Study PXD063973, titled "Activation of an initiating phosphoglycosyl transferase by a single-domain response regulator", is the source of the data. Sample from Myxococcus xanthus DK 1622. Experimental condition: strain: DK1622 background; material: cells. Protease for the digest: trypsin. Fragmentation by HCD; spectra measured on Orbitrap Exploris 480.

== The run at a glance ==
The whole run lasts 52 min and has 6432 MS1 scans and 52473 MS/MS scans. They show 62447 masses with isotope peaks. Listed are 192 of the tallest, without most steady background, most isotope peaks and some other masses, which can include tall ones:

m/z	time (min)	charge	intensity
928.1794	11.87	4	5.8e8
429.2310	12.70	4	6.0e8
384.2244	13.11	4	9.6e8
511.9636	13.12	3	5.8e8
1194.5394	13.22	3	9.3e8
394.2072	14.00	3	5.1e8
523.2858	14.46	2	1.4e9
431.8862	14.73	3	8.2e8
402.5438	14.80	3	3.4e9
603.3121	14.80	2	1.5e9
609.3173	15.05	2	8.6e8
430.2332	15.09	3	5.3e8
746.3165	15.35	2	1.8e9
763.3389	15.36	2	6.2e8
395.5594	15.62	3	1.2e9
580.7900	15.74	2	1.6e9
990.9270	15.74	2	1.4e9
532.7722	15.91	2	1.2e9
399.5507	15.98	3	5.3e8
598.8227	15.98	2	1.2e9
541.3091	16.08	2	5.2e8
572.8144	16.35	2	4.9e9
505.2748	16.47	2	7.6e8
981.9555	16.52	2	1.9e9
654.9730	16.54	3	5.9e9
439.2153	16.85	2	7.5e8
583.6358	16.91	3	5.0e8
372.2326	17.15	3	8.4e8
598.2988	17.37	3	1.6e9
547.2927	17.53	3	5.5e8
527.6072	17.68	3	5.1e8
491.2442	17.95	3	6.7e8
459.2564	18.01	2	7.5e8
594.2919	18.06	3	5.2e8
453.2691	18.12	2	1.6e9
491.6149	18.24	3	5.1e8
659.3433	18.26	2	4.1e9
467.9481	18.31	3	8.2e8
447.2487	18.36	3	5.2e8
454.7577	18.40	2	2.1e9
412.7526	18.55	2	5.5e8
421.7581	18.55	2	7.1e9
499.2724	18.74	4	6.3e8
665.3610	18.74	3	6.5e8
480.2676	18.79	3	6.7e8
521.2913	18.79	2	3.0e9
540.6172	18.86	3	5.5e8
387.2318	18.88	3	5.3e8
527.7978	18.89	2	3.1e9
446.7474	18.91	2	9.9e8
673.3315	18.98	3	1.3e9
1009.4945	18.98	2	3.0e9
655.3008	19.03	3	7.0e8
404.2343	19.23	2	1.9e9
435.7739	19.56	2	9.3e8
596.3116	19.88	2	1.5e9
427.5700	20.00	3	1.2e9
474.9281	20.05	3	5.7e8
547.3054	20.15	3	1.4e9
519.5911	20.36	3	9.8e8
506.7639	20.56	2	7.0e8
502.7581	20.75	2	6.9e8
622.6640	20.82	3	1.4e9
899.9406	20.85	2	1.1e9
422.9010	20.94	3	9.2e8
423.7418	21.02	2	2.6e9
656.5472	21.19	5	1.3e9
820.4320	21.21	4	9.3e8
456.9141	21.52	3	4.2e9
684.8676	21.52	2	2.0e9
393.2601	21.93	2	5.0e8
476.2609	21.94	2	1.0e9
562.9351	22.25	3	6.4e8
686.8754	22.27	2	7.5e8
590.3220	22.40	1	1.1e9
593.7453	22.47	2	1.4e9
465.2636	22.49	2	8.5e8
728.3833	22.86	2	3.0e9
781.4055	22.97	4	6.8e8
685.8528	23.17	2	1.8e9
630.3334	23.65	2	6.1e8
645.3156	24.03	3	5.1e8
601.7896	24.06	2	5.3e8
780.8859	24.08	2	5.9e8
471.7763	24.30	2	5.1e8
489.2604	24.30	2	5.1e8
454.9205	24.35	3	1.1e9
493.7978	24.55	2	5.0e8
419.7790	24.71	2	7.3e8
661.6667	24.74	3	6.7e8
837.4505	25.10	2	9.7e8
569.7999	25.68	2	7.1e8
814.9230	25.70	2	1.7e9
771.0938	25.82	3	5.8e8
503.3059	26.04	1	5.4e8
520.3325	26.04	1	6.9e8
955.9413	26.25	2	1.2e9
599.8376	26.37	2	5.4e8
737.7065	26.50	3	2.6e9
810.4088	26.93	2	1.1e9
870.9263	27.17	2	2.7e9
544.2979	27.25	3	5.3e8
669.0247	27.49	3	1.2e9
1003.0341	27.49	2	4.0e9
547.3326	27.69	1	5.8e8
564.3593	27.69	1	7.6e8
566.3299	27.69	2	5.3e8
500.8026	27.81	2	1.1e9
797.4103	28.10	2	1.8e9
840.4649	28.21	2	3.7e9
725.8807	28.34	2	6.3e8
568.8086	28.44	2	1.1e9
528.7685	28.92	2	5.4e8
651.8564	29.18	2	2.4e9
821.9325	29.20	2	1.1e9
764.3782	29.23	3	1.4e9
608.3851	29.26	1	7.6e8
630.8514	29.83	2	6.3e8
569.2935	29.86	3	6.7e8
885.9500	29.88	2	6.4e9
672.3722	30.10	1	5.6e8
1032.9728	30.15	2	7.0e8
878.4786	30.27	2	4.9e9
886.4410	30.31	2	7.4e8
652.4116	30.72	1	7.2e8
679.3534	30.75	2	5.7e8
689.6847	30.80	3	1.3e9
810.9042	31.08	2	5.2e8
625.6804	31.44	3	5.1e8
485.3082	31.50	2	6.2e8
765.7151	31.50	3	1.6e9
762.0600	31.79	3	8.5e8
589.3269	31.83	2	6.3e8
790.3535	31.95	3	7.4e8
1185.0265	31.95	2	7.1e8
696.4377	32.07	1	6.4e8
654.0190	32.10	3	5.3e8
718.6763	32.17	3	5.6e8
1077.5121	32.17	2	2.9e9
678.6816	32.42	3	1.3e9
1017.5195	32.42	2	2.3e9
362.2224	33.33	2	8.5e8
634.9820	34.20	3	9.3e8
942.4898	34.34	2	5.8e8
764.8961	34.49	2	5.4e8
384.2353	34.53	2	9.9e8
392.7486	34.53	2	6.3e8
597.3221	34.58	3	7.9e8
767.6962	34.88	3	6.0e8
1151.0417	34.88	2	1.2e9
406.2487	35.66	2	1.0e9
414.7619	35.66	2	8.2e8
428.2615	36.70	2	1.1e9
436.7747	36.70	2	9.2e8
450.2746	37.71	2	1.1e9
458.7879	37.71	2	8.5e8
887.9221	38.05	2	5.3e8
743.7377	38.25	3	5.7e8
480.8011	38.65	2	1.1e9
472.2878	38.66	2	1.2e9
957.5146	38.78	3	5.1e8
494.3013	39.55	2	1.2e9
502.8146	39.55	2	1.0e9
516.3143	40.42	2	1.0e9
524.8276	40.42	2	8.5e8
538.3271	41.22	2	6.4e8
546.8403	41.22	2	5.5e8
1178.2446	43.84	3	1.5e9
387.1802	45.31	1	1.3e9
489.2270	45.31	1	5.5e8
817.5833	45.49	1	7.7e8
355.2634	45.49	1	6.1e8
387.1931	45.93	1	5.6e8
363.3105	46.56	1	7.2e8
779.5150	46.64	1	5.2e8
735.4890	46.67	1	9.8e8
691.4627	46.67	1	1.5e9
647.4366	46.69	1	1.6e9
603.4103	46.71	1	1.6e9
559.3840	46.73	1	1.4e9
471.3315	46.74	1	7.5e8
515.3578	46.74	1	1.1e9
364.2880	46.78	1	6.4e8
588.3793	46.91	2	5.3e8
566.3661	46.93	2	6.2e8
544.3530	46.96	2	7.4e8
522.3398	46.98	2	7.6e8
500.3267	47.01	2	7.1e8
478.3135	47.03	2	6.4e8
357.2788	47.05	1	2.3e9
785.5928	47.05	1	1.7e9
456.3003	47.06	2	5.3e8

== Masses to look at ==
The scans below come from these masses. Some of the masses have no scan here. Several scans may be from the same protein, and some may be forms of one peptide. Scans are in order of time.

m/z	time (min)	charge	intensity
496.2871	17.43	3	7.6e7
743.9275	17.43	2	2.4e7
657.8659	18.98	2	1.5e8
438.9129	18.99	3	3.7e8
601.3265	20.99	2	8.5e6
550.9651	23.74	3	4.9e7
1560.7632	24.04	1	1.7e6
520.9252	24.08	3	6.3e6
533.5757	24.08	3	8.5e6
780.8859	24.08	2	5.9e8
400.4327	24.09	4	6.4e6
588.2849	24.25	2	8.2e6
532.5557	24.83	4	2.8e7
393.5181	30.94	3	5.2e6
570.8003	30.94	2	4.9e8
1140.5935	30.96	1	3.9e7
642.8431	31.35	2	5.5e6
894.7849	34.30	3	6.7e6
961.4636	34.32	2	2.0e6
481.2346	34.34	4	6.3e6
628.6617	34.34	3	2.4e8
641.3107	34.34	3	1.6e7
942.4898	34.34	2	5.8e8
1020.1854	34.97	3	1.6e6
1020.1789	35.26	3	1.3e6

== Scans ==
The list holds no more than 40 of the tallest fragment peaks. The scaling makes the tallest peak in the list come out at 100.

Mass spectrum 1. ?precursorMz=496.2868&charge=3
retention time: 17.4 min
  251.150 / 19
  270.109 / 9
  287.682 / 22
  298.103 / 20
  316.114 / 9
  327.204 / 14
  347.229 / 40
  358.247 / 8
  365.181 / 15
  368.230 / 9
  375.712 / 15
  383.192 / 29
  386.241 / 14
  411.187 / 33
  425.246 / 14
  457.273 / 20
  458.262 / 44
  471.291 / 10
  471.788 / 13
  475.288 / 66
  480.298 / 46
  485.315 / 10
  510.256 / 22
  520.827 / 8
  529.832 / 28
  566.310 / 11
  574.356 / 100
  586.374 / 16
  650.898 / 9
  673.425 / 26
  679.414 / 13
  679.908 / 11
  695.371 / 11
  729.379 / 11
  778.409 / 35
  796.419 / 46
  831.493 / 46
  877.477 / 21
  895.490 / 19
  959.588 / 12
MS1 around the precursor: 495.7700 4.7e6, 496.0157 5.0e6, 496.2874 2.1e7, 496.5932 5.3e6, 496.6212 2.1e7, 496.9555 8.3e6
Best hit: EGEIVKGTVVQVTK (confident)
Source protein: Small ribosomal subunit protein bS1 (rpsA, Q1D5U8)
Assignments:
287.682 y5++
298.103 b3-H2O
316.114 b3
327.204 int VVQ
347.229 y3
386.241 int VKGT
411.187 b4-H2O
457.273 y4-H2O
458.262 y4-NH3
471.291 y9-H2O++
471.788 y9-NH3++
475.288 y4
480.298 y9++
510.256 b5-H2O
520.827 y10-H2O++
529.832 y10++
574.356 y5
586.374 y11++
650.898 y12++
673.425 y6
695.371 b7-H2O
796.419 b8-H2O
831.493 y8
895.490 b9-H2O
959.588 y9

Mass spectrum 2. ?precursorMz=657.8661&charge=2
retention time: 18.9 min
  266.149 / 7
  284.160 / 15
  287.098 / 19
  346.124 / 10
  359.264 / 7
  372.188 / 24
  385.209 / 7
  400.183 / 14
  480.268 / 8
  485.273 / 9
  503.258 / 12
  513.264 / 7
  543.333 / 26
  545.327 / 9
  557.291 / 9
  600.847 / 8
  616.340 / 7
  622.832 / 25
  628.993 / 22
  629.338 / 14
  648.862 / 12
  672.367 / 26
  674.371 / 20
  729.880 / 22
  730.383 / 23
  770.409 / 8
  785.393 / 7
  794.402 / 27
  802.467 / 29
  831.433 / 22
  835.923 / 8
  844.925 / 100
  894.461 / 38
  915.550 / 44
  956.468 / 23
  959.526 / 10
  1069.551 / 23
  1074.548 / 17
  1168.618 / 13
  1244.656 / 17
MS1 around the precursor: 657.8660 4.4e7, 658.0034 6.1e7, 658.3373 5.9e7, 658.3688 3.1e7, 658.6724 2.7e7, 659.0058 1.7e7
Best hit: GGDGILKEGEIVK (confident)
Source protein: Small ribosomal subunit protein bS1 (rpsA, Q1D5U8)
Assignments:
287.098 b4
359.264 y3
372.188 a5
400.183 b5
485.273 a6
513.264 b6
543.333 y10++
545.327 y5
600.847 y11++
648.862 precursor-H2O++
674.371 y6
770.409 b8
802.467 y7
915.550 y8
956.468 b10
1069.551 b11
1168.618 b12
Looks chimeric with: SPVTEDVGLDKTNIQAER/3 at m/z 658.00, with b3 284.160, b4 385.209, y4 503.258, y5 616.340, y6 730.383, y7 831.433, y8 959.526, y9 1074.548, y11 1244.656

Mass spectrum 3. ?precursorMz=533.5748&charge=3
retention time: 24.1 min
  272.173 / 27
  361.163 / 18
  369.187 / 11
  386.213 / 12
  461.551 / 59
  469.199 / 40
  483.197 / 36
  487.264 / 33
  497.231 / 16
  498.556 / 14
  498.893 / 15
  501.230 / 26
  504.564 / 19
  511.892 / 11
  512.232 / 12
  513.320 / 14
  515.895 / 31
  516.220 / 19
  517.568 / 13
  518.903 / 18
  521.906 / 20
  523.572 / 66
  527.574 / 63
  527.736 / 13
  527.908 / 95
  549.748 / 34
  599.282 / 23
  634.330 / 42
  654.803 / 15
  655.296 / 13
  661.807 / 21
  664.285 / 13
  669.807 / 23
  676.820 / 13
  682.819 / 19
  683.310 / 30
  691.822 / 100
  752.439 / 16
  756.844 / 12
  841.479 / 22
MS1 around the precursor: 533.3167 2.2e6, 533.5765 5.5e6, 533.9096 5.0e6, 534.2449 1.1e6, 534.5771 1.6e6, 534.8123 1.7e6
Best hit: SEGQVPISEFTNPR and a calcium ion in place of two protons (+37.947 Da), position not fixed by the fragments (probable)
Source protein: Small ribosomal subunit protein bS1 (rpsA, Q1D5U8)
Assignments:
272.173 y2
369.187 y3-NH3
386.213 y3
461.551 y12+++
487.264 y4
501.230 b5
504.564 y13+++
527.574 precursor-H2O+++
527.908 precursor-H2O+++ isotope
549.748 y9++
599.282 y10++
634.330 y5
654.803 y11-NH3++
682.819 y12-H2O++
683.310 y12-NH3++
691.822 y12++

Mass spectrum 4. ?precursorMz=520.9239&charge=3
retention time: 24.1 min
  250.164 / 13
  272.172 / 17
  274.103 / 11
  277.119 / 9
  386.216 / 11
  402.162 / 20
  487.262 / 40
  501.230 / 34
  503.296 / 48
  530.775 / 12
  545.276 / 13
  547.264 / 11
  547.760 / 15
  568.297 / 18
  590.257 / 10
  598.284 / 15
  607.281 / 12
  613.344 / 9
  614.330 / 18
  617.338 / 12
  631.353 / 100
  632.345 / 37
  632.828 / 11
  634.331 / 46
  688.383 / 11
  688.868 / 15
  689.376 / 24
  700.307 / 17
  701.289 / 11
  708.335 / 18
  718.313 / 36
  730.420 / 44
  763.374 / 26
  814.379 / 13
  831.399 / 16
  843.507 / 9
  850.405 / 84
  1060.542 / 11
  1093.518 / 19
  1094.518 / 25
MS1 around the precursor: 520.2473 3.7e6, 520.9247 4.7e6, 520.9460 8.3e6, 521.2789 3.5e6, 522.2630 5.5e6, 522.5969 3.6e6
Against scan 3, this peptide measures about 37.95 Da lighter. Shared peaks include that scan's b5, y2, y3, y4 and y5. Moved by the same mass, divided by the ion's charge: that scan's y9++ to 530.775.
Best hit: SEGQVPISEFTNPR (probable)
Source protein: Small ribosomal subunit protein bS1 (rpsA, Q1D5U8)
Assignments:
272.172 y2
274.103 b3
386.216 y3
402.162 b4
487.262 y4
501.230 b5
530.775 y9++
598.284 b6
634.331 y5
763.374 y6
850.405 y7
1060.542 y9
Looks chimeric with: QQFEGQIVQSLQR/3 at m/z 520.95, with y4 503.296, b5 590.257, y5 631.353, b6 718.313, y6 730.420, b7 831.399, y7 843.507

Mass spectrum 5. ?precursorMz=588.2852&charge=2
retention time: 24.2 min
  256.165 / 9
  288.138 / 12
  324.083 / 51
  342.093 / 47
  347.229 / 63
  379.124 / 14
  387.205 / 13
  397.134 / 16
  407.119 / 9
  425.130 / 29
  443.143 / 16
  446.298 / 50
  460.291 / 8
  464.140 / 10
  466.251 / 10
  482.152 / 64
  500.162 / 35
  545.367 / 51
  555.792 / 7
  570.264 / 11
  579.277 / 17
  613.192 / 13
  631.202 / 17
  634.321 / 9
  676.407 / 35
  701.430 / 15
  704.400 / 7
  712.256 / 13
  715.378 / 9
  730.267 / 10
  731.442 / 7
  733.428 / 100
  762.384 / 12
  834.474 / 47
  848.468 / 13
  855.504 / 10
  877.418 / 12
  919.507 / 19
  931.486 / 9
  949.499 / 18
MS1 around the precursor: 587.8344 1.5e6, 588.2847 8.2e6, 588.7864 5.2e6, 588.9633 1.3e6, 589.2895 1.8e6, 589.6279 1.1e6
Best hit: EN[Ammonia-loss]DTGMVVLSK (likely)
Source protein: Small ribosomal subunit protein bS1 (rpsA, Q1D5U8), if the peptide is right
Assignments:
288.138 int GMV
324.083 b3-H2O
342.093 b3
347.229 y3
387.205 int GMVV
425.130 b4-H2O
443.143 b4
446.298 y4
466.251 y9-H2O++
482.152 b5-H2O
500.162 b5
545.367 y5
579.277 precursor-H2O++
613.192 b6-H2O
631.202 b6
676.407 y6
712.256 b7-H2O
730.267 b7
733.428 y7
834.474 y8
931.486 y9-H2O
949.499 y9

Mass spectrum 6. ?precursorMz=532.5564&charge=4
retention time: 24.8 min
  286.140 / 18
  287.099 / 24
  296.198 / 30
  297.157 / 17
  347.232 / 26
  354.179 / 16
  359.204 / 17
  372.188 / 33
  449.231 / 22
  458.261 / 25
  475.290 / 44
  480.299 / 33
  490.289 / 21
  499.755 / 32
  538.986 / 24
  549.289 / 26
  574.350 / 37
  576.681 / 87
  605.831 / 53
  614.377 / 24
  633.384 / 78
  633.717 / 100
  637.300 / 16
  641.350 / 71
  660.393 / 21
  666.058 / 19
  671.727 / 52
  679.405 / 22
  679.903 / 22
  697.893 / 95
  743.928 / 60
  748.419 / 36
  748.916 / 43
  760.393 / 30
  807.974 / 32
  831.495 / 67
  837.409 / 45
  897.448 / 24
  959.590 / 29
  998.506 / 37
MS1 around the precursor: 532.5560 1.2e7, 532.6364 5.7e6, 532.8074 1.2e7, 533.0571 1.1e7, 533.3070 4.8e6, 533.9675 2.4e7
Compared with scan 1, this peptide measures about 640.36 Da heavier. The peaks in common include scan 1's y3, y4, y8, y9 and y9++.
Best hit: GGDGILKEGEIVKGTVVQVTK (confident)
Source protein: Small ribosomal subunit protein bS1 (rpsA, Q1D5U8)
Assignments:
286.140 int DGI
287.099 b4
347.232 y3
458.261 y4-NH3
475.290 y4
480.299 y9++
538.986 y15+++
576.681 y16+++
614.377 y17+++
633.384 y18+++
633.717 y18+++ isotope
671.727 y19+++
679.405 y13++
679.903 y13++ isotope
743.928 y14++
807.974 y15++
831.495 y8
959.590 y9

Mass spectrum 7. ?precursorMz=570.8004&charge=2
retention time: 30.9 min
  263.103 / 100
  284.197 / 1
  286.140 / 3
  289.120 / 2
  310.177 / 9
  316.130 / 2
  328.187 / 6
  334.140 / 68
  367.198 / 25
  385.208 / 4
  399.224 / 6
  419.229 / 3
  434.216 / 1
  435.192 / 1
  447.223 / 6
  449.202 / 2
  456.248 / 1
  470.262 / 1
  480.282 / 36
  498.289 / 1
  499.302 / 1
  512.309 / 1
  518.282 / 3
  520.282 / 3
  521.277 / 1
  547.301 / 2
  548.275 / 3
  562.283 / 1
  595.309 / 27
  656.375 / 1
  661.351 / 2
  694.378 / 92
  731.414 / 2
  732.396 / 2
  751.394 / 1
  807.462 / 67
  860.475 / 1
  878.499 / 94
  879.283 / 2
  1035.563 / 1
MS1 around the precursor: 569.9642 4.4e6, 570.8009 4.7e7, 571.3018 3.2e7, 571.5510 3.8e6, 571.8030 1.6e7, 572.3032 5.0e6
Best hit: DFAIVDIGYK (confident)
Source protein: Small ribosomal subunit protein bS1 (rpsA, Q1D5U8)
Assignments:
263.103 b2
284.197 int AIV
286.140 int DIG
310.177 y2
316.130 b3-H2O
328.187 int IVD
334.140 b3
367.198 y3
385.208 int VDIG
399.224 int AIVD
419.229 a4
447.223 b4
449.202 int DIGY
480.282 y4
562.283 precursor-NH3++
595.309 y5
694.378 y6
807.462 y7
878.499 y8

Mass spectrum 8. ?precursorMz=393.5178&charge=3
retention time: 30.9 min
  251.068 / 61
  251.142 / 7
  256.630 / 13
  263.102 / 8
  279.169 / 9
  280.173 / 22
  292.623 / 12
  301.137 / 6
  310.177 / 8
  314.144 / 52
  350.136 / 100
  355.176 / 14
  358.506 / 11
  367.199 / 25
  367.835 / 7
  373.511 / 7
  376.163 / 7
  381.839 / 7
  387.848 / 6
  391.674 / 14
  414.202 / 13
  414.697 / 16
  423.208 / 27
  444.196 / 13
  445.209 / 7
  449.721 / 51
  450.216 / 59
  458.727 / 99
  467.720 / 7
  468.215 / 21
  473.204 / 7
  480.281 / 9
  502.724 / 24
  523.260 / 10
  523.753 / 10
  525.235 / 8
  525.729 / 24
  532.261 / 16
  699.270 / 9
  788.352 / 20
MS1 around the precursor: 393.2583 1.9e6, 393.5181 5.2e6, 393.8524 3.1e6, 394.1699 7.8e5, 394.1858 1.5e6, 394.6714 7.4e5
Compared with scan 7, the neutral mass is about 37.95 Da heavier. The peaks in common include scan 7's b2, y2, y3 and y4.
Best hit: DFAIVDIGYK and a calcium ion in place of two protons (+37.947 Da), position not fixed by the fragments (probable)
Source protein: Small ribosomal subunit protein bS1 (rpsA, Q1D5U8)
Assignments:
263.102 b2
310.177 y2
355.176 y9+++
367.199 y3
387.848 precursor-NH3+++
414.202 y7-H2O++
414.697 y7-NH3++
423.208 y7++
449.721 y8-H2O++
450.216 y8-NH3++
458.727 y8++
480.281 y4
523.260 y9-H2O++
523.753 y9-NH3++
532.261 y9++
699.270 b6

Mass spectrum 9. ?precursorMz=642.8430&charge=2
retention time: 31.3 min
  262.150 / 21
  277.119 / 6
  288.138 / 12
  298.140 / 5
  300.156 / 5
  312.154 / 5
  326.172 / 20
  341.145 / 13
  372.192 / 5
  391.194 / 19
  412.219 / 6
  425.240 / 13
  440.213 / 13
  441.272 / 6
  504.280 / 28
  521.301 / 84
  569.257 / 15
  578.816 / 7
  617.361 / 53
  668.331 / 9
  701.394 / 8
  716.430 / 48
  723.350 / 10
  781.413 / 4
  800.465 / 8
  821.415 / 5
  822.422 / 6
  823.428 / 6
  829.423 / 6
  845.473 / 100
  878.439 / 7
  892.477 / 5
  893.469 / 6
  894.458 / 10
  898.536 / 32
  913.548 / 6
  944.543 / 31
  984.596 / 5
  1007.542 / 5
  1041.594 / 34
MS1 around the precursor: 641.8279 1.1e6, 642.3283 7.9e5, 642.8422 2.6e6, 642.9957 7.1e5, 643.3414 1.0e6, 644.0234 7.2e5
Best hit: AGDPVEVLLESR (confident)
Source protein: Small ribosomal subunit protein bS1 (rpsA, Q1D5U8)
Assignments:
262.150 y2
312.154 int DPV
326.172 int PVE
341.145 b4
391.194 y3
412.219 a5
425.240 int PVEV
440.213 b5
441.272 int VEVL
504.280 y4
521.301 y9++
569.257 b6
578.816 y10++
617.361 y5
668.331 b7
716.430 y6
781.413 b8
845.473 y7
944.543 y8
1041.594 y9

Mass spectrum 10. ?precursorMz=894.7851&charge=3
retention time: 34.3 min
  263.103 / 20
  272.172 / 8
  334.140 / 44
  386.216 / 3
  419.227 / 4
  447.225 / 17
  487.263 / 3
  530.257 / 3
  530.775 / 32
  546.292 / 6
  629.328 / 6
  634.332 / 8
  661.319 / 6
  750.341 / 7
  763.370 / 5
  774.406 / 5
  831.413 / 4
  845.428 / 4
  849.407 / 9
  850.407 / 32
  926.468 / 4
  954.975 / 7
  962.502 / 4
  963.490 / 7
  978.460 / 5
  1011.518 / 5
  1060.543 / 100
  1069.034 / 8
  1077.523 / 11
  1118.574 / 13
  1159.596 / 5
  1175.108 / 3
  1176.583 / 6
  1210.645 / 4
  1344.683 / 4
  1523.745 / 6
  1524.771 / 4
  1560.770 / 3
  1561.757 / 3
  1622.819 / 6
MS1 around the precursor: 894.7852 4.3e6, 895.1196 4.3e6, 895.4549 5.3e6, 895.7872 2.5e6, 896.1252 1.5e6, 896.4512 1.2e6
Compared with scan 4, this peptide measures about 1121.58 Da heavier. Shared peaks include scan 4's y2, y3, y4, y5, y6, y7, y9 and y9++. Shifted by that mass: scan 4's b4 to 1523.745 (b14 here), b5 to 1622.819 (b15 here).
Best hit: DFAIVDIGYKSEGQVPISEFTNPR (confident)
Source protein: Small ribosomal subunit protein bS1 (rpsA, Q1D5U8)
Assignments:
263.103 b2
272.172 y2
334.140 b3
386.216 y3
419.227 a4
447.225 b4
487.263 y4
530.775 y9++
546.292 b5
634.332 y5
661.319 b6
763.370 y6
774.406 b7
850.407 y7
926.468 y16++
954.975 y17++
963.490 y8
1011.518 y18++
1060.543 y9
1069.034 y19++
1118.574 y20++
1175.108 y21++
1344.683 y12
1523.745 b14
1560.770 y14
1622.819 b15

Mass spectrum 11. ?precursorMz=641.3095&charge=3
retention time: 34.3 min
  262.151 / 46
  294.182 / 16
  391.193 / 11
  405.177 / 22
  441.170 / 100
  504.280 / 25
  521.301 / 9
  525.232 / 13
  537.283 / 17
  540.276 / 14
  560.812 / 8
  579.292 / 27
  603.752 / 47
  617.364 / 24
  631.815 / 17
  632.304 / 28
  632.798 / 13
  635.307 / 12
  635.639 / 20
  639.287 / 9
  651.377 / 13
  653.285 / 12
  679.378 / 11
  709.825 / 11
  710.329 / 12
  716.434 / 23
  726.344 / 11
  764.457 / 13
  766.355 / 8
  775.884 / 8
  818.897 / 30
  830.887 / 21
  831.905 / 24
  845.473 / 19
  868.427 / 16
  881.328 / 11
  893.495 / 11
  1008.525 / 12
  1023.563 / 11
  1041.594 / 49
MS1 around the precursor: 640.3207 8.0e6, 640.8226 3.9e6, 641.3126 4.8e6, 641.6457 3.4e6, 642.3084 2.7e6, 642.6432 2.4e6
Relative to scan 9, this peptide measures about 637.24 Da heavier. Recurring here: scan 9's y2, y3, y4, y5, y6, y7, y9 and y9++.
Best hit: GEVSVQAGDPVEVLLESR with a calcium ion in place of two protons (+37.947 Da); the site is not settled (probable)
Source protein: Small ribosomal subunit protein bS1 (rpsA, Q1D5U8)
Assignments:
262.151 y2
391.193 y3
504.280 y4
521.301 y9++
579.292 y16+++
617.364 y5
635.307 precursor-H2O+++
635.639 precursor-NH3+++
716.434 y6
818.897 y15++
845.473 y7
868.427 y16++
881.328 b9
1041.594 y9

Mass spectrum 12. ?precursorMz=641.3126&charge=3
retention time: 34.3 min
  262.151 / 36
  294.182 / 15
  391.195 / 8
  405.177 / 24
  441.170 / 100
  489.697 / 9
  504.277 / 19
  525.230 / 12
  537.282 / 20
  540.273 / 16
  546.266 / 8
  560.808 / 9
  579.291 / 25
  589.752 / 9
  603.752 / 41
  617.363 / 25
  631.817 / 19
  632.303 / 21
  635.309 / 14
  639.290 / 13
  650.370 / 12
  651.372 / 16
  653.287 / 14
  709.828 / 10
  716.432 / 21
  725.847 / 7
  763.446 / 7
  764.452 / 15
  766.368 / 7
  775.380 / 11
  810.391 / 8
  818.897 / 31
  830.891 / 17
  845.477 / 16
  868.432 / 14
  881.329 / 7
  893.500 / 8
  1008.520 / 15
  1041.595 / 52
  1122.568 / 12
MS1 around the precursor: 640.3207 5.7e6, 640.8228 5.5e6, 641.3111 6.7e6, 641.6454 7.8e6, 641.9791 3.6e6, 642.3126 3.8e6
The same precursor as scan 11 and at about the same time. A modification may sit on another residue here, which would move the fragments between the two sites. The peaks in common include scan 11's y4, y5, y6, y7, y9, y15++, y16++ and y16+++.
Best hit: GEVSVQAGDPVEVLLESR, carrying a potassium ion in place of a proton (+37.956 Da) at an undetermined site (probable)
Source protein: Small ribosomal subunit protein bS1 (rpsA, Q1D5U8)
Assignments:
262.151 y2
391.195 y3
504.277 y4
546.266 y15+++
579.291 y16+++
617.363 y5
635.309 precursor-H2O+++
716.432 y6
725.847 y13++
766.368 y14-H2O++
775.380 y14++
810.391 y15-NH3++
818.897 y15++
845.477 y7
868.432 y16++
881.329 b9
1041.595 y9

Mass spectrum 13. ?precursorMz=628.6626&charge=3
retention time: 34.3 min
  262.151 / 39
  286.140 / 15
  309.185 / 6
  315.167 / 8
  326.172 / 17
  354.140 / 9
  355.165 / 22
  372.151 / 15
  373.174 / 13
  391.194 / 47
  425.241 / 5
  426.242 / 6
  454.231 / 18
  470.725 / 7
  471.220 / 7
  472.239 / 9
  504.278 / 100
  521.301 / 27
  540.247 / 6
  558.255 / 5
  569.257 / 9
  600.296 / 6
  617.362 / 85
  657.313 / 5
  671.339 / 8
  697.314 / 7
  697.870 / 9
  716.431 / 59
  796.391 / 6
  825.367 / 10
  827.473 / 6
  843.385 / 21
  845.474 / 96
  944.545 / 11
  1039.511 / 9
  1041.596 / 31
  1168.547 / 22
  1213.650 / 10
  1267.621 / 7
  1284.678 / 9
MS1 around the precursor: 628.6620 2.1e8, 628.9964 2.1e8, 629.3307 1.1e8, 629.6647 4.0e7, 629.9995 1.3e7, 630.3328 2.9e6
Relative to scan 11, this peptide measures about 37.94 Da lighter. Recurring here: scan 11's y2, y3, y4, y5, y6, y7, y9 and y9++. Shifted by that mass: scan 11's b9 to 843.385.
Best hit: GEVSVQAGDPVEVLLESR (confident)
Source protein: Small ribosomal subunit protein bS1 (rpsA, Q1D5U8)
Assignments:
262.151 y2
286.140 b3
309.185 y5++
315.167 int SVQ
326.172 int PVE
355.165 b4-H2O
372.151 int QAGD
373.174 b4
391.194 y3
425.241 int PVEV
454.231 b5-H2O
472.239 b5
504.278 y4
521.301 y9++
600.296 b6
617.362 y5
671.339 b7
697.870 y13-H2O++
716.431 y6
825.367 b9-H2O
843.385 b9
845.474 y7
944.545 y8
1039.511 b11
1041.596 y9
1168.547 b12
1213.650 y11
1267.621 b13
1284.678 y12

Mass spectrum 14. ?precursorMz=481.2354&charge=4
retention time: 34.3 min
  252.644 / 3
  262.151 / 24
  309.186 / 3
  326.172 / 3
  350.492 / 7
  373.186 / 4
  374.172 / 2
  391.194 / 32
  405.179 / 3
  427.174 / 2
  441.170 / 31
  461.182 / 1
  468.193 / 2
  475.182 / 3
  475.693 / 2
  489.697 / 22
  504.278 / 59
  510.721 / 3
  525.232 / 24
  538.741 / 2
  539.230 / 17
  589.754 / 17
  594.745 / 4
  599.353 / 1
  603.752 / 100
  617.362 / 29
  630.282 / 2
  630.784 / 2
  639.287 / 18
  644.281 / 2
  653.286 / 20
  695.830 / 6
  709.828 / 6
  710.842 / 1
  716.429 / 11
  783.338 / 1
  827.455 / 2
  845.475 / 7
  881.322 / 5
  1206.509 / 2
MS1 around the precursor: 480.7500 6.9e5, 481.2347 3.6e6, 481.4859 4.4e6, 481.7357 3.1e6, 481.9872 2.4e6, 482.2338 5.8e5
Best hit: GEVSVQAGDPVEVLLESR + a calcium ion in place of two protons (+37.947 Da) (site open) (possible)
Source protein: Small ribosomal subunit protein bS1 (rpsA, Q1D5U8), if the peptide is right
Assignments:
252.644 y4++
262.151 y2
309.186 y5++
326.172 int PVE
373.186 y3-H2O
374.172 y3-NH3
391.194 y3
504.278 y4
599.353 y5-H2O
617.362 y5
716.429 y6
827.455 y7-H2O
845.475 y7
881.322 b9
1206.509 b12

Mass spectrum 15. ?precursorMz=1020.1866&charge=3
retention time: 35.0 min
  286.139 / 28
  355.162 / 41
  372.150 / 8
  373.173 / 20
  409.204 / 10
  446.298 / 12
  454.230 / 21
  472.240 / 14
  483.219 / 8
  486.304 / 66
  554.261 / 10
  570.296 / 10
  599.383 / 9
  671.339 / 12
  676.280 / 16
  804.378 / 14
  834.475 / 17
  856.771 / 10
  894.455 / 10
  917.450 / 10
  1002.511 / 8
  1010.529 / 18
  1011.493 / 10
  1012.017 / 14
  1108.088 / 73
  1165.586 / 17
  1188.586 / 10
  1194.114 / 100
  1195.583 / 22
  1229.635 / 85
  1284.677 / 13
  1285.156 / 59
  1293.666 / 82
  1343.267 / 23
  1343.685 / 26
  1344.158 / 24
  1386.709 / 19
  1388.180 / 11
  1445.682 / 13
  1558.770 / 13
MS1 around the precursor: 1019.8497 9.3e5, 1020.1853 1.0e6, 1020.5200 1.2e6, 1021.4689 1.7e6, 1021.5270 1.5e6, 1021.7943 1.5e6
Best hit: GEVSVQAGDPVEVLLESRENDTGMVVLSK as its M+1 isotope (probable)
Source protein: Small ribosomal subunit protein bS1 (rpsA, Q1D5U8)
Assignments:
286.139 b3
355.162 b4-H2O
372.150 int QAGD
373.173 b4
446.298 y4
454.230 b5-H2O
472.240 b5
671.339 b7
834.475 y8
1108.088 y20++
1165.586 y21++
1194.114 y22++
1229.635 y23++
1284.677 y24-H2O++
1285.156 y24-NH3++
1293.666 y24++
1386.709 y26++

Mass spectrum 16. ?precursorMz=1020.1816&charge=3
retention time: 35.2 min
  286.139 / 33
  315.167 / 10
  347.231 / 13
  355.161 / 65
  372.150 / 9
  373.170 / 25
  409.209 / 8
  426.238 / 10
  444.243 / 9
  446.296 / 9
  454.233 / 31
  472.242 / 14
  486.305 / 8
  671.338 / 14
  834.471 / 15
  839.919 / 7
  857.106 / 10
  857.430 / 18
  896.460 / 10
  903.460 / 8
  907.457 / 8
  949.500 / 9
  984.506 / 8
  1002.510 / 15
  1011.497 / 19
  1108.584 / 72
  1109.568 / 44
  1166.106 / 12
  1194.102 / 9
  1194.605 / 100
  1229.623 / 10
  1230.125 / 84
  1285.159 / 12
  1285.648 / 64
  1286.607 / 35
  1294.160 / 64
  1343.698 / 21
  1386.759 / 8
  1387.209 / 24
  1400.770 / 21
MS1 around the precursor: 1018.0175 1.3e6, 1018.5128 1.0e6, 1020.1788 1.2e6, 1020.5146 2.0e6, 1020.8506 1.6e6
Relative to scan 13, this peptide measures about 1174.56 Da heavier. The peaks in common include that scan's b3, b4, b5 and b7. Moved by the same mass, divided by the ion's charge: that scan's y5++ to 896.460 (y16++ here), y9++ to 1108.584 (y20++ here).
Best hit: GEVSVQAGDPVEVLLESREN[Deamidated]DTGMVVLSK (probable)
Source protein: Small ribosomal subunit protein bS1 (rpsA, Q1D5U8)
Assignments:
286.139 b3
315.167 int SVQ
347.231 y3
355.161 b4-H2O
372.150 int QAGD
373.170 b4
446.296 y4
454.233 b5-H2O
472.242 b5
671.338 b7
834.471 y8
839.919 y15++
896.460 y16++
949.500 y9
1108.584 y20++
1166.106 y21++
1194.605 y22++
1230.125 y23++
1285.159 y24-H2O++
1285.648 y24-NH3++
1294.160 y24++
1343.698 y25++
1387.209 y26++

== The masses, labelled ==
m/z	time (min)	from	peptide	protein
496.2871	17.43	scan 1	EGEIVKGTVVQVTK	rpsA
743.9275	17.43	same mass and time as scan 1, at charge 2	EGEIVKGTVVQVTK	rpsA
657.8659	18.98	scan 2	GGDGILKEGEIVK	rpsA
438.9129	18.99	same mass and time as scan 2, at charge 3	GGDGILKEGEIVK	rpsA
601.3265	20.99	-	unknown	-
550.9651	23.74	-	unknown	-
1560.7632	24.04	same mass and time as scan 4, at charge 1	SEGQVPISEFTNPR	rpsA
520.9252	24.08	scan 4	SEGQVPISEFTNPR	rpsA
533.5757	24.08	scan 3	SEGQVPISEFTNPR, carrying a calcium ion in place of two protons (+37.947 Da) at an undetermined site	rpsA
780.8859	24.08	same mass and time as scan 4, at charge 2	SEGQVPISEFTNPR	rpsA
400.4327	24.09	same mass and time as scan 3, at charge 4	SEGQVPISEFTNPR with a calcium ion in place of two protons (+37.947 Da) (unlocalised)	rpsA
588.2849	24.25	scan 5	EN[Ammonia-loss]DTGMVVLSK (uncertain)	rpsA, if the peptide is right
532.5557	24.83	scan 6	GGDGILKEGEIVKGTVVQVTK	rpsA
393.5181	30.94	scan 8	DFAIVDIGYK + a calcium ion in place of two protons (+37.947 Da) (site open)	rpsA
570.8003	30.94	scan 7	DFAIVDIGYK	rpsA
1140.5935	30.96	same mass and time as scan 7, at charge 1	DFAIVDIGYK	rpsA
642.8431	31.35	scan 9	AGDPVEVLLESR	rpsA
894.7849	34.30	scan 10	DFAIVDIGYKSEGQVPISEFTNPR	rpsA
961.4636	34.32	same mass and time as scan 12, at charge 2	GEVSVQAGDPVEVLLESR and a potassium ion in place of a proton (+37.956 Da), position not fixed by the fragments	rpsA
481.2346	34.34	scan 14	GEVSVQAGDPVEVLLESR plus a calcium ion in place of two protons (+37.947 Da), site not determined (only a guess)	rpsA, if the peptide is right
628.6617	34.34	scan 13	GEVSVQAGDPVEVLLESR	rpsA
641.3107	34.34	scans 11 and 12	GEVSVQAGDPVEVLLESR, carrying a potassium ion in place of a proton (+37.956 Da) at an undetermined site	rpsA
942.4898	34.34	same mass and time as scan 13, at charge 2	GEVSVQAGDPVEVLLESR	rpsA
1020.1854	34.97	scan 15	GEVSVQAGDPVEVLLESRENDTGMVVLSK as its M+1 isotope	rpsA
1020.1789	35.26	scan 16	GEVSVQAGDPVEVLLESREN[Deamidated]DTGMVVLSK	rpsA

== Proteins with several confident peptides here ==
- Scans 1, 2, 3, 4, 6, 7, 8, 9, 10, 11, 12, 13, 15 and 16: 9 peptides of Small ribosomal subunit protein bS1 (rpsA, Q1D5U8). These scans cover residues 30-103 of its 570 residues. Scans 5 and 14 may belong here too.